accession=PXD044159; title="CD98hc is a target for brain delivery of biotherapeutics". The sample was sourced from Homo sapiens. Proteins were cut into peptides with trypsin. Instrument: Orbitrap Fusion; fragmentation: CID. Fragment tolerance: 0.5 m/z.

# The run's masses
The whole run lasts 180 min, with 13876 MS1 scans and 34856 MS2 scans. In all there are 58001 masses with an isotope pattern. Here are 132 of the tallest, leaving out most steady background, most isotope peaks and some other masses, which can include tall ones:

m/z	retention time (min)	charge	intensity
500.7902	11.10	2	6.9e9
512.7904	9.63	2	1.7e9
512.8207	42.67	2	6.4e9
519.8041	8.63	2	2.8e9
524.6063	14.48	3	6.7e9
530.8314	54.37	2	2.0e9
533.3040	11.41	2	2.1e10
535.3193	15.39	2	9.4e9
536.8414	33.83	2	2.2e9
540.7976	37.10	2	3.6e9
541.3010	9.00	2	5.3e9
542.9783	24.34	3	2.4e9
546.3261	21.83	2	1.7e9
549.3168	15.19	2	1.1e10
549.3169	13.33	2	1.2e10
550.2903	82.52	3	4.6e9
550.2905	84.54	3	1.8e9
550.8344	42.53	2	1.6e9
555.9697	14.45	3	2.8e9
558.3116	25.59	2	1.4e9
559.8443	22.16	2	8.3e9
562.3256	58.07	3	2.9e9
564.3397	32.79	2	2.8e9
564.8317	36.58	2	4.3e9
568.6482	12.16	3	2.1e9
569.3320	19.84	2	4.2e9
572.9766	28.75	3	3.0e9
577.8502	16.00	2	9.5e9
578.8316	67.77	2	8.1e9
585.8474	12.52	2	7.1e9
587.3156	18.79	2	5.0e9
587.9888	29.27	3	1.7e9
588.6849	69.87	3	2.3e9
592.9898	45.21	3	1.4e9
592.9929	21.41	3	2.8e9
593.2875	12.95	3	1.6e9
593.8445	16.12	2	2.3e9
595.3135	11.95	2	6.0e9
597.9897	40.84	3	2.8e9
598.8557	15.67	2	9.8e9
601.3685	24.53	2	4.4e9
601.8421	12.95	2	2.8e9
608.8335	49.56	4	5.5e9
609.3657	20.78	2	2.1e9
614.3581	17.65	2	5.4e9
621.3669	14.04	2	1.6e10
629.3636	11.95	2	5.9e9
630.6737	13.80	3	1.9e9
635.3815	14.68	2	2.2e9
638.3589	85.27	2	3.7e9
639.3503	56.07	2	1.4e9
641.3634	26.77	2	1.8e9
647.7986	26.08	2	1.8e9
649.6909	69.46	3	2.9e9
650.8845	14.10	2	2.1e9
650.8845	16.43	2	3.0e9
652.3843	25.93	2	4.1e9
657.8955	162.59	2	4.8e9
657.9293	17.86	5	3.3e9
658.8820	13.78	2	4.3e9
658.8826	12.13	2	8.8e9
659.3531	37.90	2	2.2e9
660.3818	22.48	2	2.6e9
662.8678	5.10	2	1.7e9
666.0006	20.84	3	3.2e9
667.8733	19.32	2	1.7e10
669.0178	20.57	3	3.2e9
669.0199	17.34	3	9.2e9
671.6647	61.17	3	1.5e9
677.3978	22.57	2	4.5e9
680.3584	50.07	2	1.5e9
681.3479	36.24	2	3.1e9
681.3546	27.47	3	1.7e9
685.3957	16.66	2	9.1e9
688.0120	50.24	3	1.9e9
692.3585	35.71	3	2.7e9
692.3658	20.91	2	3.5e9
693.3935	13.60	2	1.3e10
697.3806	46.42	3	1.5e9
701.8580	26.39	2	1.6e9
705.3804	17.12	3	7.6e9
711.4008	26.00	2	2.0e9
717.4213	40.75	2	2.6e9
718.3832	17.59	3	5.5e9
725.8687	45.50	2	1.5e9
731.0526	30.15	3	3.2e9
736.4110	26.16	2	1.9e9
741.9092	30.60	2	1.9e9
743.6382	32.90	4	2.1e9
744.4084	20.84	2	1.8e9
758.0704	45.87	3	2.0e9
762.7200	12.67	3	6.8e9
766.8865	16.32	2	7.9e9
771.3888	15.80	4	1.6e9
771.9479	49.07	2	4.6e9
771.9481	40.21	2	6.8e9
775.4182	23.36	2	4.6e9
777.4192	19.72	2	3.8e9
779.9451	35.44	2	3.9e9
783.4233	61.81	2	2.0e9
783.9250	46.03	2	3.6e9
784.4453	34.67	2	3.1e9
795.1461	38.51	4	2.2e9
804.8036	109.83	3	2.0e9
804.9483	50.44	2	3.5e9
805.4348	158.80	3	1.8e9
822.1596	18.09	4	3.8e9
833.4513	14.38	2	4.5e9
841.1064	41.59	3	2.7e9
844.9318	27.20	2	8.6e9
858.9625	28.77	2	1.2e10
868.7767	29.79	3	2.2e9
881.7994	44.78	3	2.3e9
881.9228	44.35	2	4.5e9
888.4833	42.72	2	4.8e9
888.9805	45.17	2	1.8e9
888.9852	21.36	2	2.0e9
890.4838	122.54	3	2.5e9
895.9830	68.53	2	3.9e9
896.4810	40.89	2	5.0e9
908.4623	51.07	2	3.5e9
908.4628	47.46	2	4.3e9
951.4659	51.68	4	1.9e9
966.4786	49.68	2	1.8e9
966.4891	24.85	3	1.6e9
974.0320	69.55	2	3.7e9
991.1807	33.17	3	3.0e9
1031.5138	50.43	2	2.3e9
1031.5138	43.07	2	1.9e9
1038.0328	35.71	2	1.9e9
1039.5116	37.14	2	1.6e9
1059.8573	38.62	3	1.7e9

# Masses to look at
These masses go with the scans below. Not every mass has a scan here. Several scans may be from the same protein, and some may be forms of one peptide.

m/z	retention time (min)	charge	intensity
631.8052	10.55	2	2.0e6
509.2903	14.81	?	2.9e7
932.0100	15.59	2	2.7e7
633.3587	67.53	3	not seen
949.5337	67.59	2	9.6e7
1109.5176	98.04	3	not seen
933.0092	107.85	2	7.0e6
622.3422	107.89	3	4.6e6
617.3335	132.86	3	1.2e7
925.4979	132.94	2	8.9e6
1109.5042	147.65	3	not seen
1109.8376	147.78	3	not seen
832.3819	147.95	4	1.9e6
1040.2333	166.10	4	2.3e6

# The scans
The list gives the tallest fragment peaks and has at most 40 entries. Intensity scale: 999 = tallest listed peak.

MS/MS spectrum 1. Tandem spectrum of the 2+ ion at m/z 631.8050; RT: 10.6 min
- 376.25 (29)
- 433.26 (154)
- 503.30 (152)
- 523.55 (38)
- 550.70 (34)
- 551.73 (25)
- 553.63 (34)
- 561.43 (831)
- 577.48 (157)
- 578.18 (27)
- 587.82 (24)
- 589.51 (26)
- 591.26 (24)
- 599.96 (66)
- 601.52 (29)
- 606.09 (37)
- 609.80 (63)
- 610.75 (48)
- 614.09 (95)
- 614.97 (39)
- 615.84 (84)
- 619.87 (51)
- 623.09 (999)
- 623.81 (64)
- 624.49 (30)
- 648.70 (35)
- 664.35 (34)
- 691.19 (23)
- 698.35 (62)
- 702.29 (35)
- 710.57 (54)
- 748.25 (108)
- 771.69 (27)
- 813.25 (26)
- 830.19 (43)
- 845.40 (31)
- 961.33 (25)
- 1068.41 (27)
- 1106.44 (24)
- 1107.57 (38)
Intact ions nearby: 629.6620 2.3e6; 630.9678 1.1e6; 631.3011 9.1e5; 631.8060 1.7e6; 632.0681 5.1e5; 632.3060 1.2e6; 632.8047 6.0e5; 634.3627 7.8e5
Ranked matches:
1. C(cam)PC(cam)FHQGK(tmt) (confident, 99%)
Annotated peaks: 376.25 [y1], 433.26 [y2], 503.30 [y6++], 561.43 [y3], 623.09 [parent-H2O++], 698.35 [y4], 702.29 [b5], 813.25 [b6-NH3], 830.19 [b6], 845.40 [y5]

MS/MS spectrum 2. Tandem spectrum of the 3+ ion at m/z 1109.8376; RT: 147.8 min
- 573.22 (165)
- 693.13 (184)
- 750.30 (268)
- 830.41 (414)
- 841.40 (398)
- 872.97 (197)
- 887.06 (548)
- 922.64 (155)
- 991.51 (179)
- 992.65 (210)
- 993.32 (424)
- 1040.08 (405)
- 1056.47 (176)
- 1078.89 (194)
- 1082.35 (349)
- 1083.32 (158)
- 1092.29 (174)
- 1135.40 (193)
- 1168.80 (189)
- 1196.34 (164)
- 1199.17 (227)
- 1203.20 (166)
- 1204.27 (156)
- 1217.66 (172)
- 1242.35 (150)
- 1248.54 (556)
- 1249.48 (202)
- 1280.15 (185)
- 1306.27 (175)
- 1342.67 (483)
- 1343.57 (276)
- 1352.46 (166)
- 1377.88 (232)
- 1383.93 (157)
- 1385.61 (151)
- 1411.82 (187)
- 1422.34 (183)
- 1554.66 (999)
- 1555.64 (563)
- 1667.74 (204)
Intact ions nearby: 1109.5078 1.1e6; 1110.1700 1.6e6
Ranked matches:
1. (tmt)-DIDEC(cam)ESGIHNC(cam)LPDFIC(cam)QNTLGSFR via the M+1 peak (leaning, 80%)
Annotated peaks: 573.22 [b3], 693.13 [b10++], 750.30 [b11++ or y19+++], 830.41 [b12++], 887.06 [b13++], 991.51 [b6], 993.32 [b15++], 1040.08 [y17++], 1082.35 [y9], 1083.32 [y9 isotope], 1135.40 [b8], 1168.80 [y20++], 1203.20 [b18++], 1248.54 [b9], 1249.48 [b9 isotope], 1342.67 [y11], 1343.57 [y11 isotope], 1377.88 [y23++], 1385.61 [b10], 1554.66 [y13], 1555.64 [y13 isotope], 1667.74 [y14]

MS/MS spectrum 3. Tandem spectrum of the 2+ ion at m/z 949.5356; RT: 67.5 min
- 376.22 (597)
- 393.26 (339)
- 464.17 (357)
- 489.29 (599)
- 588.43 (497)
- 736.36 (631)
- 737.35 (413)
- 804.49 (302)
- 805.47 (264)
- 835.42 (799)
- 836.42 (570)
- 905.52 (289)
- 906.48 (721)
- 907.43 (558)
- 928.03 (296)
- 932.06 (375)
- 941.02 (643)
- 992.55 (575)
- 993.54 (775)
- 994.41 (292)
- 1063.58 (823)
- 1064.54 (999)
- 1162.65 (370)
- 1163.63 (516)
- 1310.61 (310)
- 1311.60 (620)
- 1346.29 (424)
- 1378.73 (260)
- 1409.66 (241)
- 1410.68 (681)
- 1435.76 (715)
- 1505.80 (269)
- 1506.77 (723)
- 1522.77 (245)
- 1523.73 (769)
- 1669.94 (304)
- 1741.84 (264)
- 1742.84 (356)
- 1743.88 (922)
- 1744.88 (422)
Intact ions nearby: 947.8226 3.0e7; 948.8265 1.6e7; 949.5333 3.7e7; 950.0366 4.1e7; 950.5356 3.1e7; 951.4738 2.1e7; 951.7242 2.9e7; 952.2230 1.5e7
Ranked matches:
1. (tmt)-YAGSQVASTSEVLK(tmt) (confident, 99%)
Annotated peaks: 376.22 [y1], 393.26 [b1], 464.17 [b2], 489.29 [y2], 588.43 [y3], 736.36 [b5], 804.49 [y5], 835.42 [b6], 905.52 [y6], 906.48 [b7], 992.55 [y7], 993.54 [b8], 994.41 [b8 isotope], 1063.58 [y8], 1162.65 [y9], 1310.61 [b11], 1409.66 [b12], 1505.80 [y13], 1522.77 [b13]

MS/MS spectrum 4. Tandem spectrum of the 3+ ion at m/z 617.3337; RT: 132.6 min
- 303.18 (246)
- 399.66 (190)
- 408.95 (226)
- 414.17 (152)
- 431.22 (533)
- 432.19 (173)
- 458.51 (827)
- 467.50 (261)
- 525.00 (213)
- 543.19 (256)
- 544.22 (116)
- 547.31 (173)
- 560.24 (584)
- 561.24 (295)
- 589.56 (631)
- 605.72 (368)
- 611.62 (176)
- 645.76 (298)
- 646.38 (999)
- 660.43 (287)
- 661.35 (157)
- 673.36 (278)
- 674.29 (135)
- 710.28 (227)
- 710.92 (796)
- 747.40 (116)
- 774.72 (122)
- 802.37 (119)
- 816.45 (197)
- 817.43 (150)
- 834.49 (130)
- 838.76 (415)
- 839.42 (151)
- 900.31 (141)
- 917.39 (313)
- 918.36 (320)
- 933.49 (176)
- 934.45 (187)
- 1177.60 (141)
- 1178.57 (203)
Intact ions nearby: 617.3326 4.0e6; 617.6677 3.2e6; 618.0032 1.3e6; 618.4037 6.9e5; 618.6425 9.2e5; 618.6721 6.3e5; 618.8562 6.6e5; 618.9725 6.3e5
Ranked matches:
1. (tmt)-AFVLSSVDELEQQR (confident, 99%)
Annotated peaks: 303.18 [y2], 414.17 [y3-NH3], 431.22 [y3], 432.19 [y3 isotope], 458.51 [b7-H2O++], 467.50 [b7++], 525.00 [b8++], 543.19 [y4-NH3 or y9-H2O++], 547.31 [b3], 560.24 [y4], 589.56 [b9++], 611.62 [parent-H2O+++], 645.76 [b10++], 660.43 [b4], 661.35 [b4 isotope], 673.36 [y5], 674.29 [y5 isotope], 710.28 [b11++], 747.40 [b5], 774.72 [b12++], 802.37 [y6], 816.45 [b6-H2O], 834.49 [b6], 838.76 [b13++], 917.39 [y7], 933.49 [b7], 1177.60 [b9]

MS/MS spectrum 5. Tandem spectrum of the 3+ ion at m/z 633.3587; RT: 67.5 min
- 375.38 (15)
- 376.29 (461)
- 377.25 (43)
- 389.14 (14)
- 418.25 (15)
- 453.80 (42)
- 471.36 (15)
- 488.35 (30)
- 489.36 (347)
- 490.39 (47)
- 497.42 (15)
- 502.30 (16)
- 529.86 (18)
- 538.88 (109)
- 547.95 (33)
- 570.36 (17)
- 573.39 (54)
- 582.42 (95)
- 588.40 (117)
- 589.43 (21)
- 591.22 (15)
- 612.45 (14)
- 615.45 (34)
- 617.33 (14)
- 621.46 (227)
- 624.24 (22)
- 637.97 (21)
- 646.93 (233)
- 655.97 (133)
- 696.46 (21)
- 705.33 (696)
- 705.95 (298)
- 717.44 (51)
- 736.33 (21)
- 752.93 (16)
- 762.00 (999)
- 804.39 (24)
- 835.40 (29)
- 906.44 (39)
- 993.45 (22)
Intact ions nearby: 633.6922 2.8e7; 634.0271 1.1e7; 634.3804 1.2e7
Same neutral mass as scan 3, at another charge and at about the same time. Recurring here: that scan's b5, b6, b7, b8, y1, y2, y3 and y5.
Ranked matches:
1. (tmt)-YAGSQVASTSEVLK(tmt) (confident, 99%)
Annotated peaks: 376.29 [y1], 377.25 [y1 isotope], 489.36 [y2], 490.39 [y2 isotope], 538.88 [b9-H2O++], 547.95 [b9++], 588.40 [y3], 589.43 [y3 isotope], 646.93 [b11-H2O++], 655.97 [b11++], 696.46 [b12-H2O++], 705.33 [b12++], 717.44 [y4], 736.33 [b5], 762.00 [b13++], 804.39 [y5], 835.40 [b6], 906.44 [b7], 993.45 [b8]

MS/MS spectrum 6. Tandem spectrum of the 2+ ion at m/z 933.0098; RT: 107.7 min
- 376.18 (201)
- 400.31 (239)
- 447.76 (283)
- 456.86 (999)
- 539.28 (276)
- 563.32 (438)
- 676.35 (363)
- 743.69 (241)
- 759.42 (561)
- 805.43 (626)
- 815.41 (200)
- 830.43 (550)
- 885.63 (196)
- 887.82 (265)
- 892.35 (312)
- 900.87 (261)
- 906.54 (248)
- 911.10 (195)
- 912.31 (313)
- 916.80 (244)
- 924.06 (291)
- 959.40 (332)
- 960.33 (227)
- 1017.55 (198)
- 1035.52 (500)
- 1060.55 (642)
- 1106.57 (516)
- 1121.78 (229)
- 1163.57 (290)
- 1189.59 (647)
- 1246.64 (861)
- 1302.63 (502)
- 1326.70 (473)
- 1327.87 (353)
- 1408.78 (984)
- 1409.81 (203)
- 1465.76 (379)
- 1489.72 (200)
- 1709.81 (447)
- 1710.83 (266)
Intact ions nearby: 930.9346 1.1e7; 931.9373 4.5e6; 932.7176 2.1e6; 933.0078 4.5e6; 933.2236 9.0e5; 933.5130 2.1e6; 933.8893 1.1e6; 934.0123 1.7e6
Ranked matches:
1. (tmt)-GLYLETEAGYYK(tmt) (confident, 99%)
Annotated peaks: 376.18 [y1], 400.31 [b2], 539.28 [y2], 563.32 [b3], 676.35 [b4], 759.42 [y4], 805.43 [b5], 830.43 [y5], 906.54 [b6], 924.06 [parent-H2O++], 959.40 [y6], 960.33 [y6 isotope], 1017.55 [b7-H2O], 1035.52 [b7], 1060.55 [y7], 1106.57 [b8], 1163.57 [b9], 1189.59 [y8], 1302.63 [y9], 1326.70 [b10], 1327.87 [b10 isotope], 1465.76 [y10], 1489.72 [b11]

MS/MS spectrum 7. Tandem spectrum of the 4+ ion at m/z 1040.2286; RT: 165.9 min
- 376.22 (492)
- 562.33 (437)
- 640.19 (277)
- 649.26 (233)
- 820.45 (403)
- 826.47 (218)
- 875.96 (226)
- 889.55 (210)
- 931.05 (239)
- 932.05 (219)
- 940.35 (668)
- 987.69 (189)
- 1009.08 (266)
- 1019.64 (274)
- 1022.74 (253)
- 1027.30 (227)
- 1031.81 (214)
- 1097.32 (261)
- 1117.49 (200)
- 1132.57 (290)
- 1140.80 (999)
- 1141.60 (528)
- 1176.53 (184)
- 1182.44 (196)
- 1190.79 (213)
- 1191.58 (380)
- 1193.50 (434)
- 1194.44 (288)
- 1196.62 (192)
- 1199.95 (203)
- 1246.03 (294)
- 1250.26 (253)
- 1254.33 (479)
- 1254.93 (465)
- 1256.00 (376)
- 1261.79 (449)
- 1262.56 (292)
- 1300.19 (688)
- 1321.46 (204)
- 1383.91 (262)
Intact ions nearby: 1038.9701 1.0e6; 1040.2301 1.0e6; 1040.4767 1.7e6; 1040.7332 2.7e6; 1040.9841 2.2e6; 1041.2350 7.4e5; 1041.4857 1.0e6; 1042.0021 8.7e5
Ranked matches:
1. VC(cam)GLC(cam)GNFDGIQNNDLTSSNLQVEEDPVDFGNSWK(tmt) (fairly confident, 90%)
Annotated peaks: 376.22 [y1], 562.33 [y2], 649.26 [y3], 820.45 [y5], 826.47 [y12++], 875.96 [y13++], 889.55 [b16++], 940.35 [b17++], 1027.30 [b19++], 1097.32 [y17++], 1140.80 [y18++ or b21++], 1176.53 [b11-NH3], 1193.50 [b11], 1194.44 [b11 isotope], 1254.33 [b23++], 1321.46 [b12]

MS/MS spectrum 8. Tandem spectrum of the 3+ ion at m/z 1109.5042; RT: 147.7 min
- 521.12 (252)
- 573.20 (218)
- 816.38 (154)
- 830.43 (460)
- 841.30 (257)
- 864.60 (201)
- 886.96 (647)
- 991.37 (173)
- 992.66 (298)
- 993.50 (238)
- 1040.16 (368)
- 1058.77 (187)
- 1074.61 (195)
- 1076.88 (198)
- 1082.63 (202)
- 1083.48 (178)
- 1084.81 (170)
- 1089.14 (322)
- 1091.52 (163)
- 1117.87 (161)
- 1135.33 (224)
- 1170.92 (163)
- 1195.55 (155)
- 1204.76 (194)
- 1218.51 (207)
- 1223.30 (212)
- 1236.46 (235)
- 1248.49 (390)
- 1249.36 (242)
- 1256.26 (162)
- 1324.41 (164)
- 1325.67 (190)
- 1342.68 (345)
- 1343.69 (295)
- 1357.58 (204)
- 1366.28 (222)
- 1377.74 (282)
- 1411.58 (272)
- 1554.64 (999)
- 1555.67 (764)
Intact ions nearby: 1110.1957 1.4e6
Ranked matches:
1. (tmt)-DIDEC(cam)ESGIHNC(cam)LPDFIC(cam)QNTLGSFR (fairly confident, 90%)
Annotated peaks: 573.20 [b3], 830.43 [b12++], 886.96 [b13++], 991.37 [b6], 1040.16 [y17++], 1082.63 [y9], 1135.33 [b8], 1195.55 [y10], 1248.49 [b9], 1249.36 [b9 isotope], 1324.41 [b20++ or y11-H2O], 1342.68 [y11], 1343.69 [y11 isotope], 1357.58 [a10], 1377.74 [y23++], 1554.64 [y13], 1555.67 [y13 isotope]

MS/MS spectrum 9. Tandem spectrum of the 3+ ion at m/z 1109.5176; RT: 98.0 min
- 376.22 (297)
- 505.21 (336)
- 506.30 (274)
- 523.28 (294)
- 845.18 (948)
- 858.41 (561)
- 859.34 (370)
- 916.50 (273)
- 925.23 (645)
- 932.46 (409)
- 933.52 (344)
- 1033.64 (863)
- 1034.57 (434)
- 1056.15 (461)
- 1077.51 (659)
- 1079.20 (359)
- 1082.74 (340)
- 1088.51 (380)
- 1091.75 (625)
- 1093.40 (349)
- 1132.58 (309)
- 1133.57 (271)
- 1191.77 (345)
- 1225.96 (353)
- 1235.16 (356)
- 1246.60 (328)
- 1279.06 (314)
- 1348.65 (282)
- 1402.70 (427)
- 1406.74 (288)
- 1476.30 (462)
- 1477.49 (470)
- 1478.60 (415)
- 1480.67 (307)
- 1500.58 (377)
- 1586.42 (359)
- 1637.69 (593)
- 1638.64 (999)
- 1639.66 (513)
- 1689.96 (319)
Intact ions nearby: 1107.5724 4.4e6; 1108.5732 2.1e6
Ranked matches:
1. (tmt)-NSQWIC(cam)SNEEC(cam)PGEC(cam)LVTGQ(deam)SHFK(tmt) (leaning, 80%)
Annotated peaks: 376.22 [y1], 523.28 [y2], 845.18 [y13++], 858.41 [b5], 859.34 [b5 isotope], 916.50 [y6-NH3 or y14-H2O++], 925.23 [y14++], 1088.51 [b16-H2O++ or b7-NH3], 1225.96 [b19++], 1235.16 [y19++], 1246.60 [y9], 1348.65 [b9], 1402.70 [b22++], 1406.74 [y10], 1476.30 [b23++], 1477.49 [b10], 1478.60 [b10 isotope], 1637.69 [b11], 1689.96 [y13]

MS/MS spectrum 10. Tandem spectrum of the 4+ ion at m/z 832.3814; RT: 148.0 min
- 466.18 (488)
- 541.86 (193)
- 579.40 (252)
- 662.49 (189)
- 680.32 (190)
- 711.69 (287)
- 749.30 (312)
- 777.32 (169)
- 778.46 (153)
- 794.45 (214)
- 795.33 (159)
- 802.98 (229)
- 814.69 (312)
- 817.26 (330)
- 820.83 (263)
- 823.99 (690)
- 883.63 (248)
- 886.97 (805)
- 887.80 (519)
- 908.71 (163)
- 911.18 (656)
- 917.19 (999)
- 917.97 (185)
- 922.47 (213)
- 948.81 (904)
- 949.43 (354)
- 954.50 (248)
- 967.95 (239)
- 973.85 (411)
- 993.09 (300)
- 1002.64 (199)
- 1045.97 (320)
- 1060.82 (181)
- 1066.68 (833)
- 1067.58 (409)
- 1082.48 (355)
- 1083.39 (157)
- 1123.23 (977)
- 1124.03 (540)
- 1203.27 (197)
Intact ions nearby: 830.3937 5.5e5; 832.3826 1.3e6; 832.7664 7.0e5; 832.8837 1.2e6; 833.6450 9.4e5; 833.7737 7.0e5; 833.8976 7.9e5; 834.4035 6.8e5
Ranked matches:
1. (tmt)-DIDEC(cam)ESGIHNC(cam)LPDFIC(cam)QNTLGSFR (fairly confident, 90%)
Annotated peaks: 466.18 [y4], 541.86 [y9++], 579.40 [y5], 680.32 [y6], 777.32 [y7-NH3], 794.45 [y7], 886.97 [b13++], 922.47 [y8], 993.09 [b15++], 1066.68 [b16++], 1082.48 [y9], 1083.39 [y9 isotope], 1123.23 [b17++], 1203.27 [b18++]

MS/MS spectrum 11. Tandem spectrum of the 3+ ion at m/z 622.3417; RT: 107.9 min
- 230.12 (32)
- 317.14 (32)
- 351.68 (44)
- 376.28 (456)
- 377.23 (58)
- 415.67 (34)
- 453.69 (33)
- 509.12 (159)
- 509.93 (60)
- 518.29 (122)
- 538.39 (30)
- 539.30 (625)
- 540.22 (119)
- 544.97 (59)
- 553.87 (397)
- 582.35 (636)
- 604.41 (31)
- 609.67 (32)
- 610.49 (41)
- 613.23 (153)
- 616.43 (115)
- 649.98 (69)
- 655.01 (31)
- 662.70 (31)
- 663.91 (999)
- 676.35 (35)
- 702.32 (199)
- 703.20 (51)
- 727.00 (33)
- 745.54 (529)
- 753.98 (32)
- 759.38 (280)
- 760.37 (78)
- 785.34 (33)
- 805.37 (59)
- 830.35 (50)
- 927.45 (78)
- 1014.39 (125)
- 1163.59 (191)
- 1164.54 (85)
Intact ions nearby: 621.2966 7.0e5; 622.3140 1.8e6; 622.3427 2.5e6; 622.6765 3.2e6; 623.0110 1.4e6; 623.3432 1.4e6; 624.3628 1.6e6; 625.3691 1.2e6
Same neutral mass as scan 6, at another charge and at about the same time. Recurring here: scan 6's b4, b5, b9, y1, y2, y4 and y5.
Ranked matches:
1. (tmt)-GLYLETEAGYYK(tmt) (confident, 99%)
Annotated peaks: 351.68 [y3++], 376.28 [y1], 377.23 [y1 isotope], 415.67 [y5++], 453.69 [b6++], 509.12 [b7-H2O++], 518.29 [b7++], 539.30 [y2], 540.22 [y2 isotope], 544.97 [b8-H2O++], 553.87 [b8++], 582.35 [b9++], 616.43 [parent-H2O+++], 655.01 [b10-H2O++], 663.91 [b10++], 676.35 [b4], 702.32 [y3], 703.20 [y3 isotope], 745.54 [b11++], 759.38 [y4], 760.37 [y4 isotope], 805.37 [b5], 830.35 [y5], 1163.59 [b9], 1164.54 [b9 isotope]

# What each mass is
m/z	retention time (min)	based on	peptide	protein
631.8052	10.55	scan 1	C(cam)PC(cam)FHQGK(tmt)	VWF
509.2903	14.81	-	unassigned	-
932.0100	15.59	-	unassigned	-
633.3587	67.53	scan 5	(tmt)-YAGSQVASTSEVLK(tmt)	VWF
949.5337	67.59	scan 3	(tmt)-YAGSQVASTSEVLK(tmt)	VWF
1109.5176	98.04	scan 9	(tmt)-NSQWIC(cam)SNEEC(cam)PGEC(cam)LVTGQ(deam)SHFK(tmt) (uncertain)	VWF, if the peptide is right
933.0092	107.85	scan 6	(tmt)-GLYLETEAGYYK(tmt)	VWF
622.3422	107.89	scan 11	(tmt)-GLYLETEAGYYK(tmt)	VWF
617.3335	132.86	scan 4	(tmt)-AFVLSSVDELEQQR	VWF
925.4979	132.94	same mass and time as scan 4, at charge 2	(tmt)-AFVLSSVDELEQQR	VWF
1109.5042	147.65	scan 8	(tmt)-DIDEC(cam)ESGIHNC(cam)LPDFIC(cam)QNTLGSFR	FBLN1
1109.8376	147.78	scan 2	(tmt)-DIDEC(cam)ESGIHNC(cam)LPDFIC(cam)QNTLGSFR via the M+1 peak (uncertain)	FBLN1, if the peptide is right
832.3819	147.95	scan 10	(tmt)-DIDEC(cam)ESGIHNC(cam)LPDFIC(cam)QNTLGSFR	FBLN1
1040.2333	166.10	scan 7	VC(cam)GLC(cam)GNFDGIQNNDLTSSNLQVEEDPVDFGNSWK(tmt)	VWF

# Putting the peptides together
- Scans 1, 3, 4, 5, 6, 7 and 11: 5 peptides of von Willebrand factor (VWF, P04275). These scans cover residues 117-128, 827-834, 992-1026, 1349-1362 and 1437-1450 of its 2813 residues. Scan 9 may belong here too.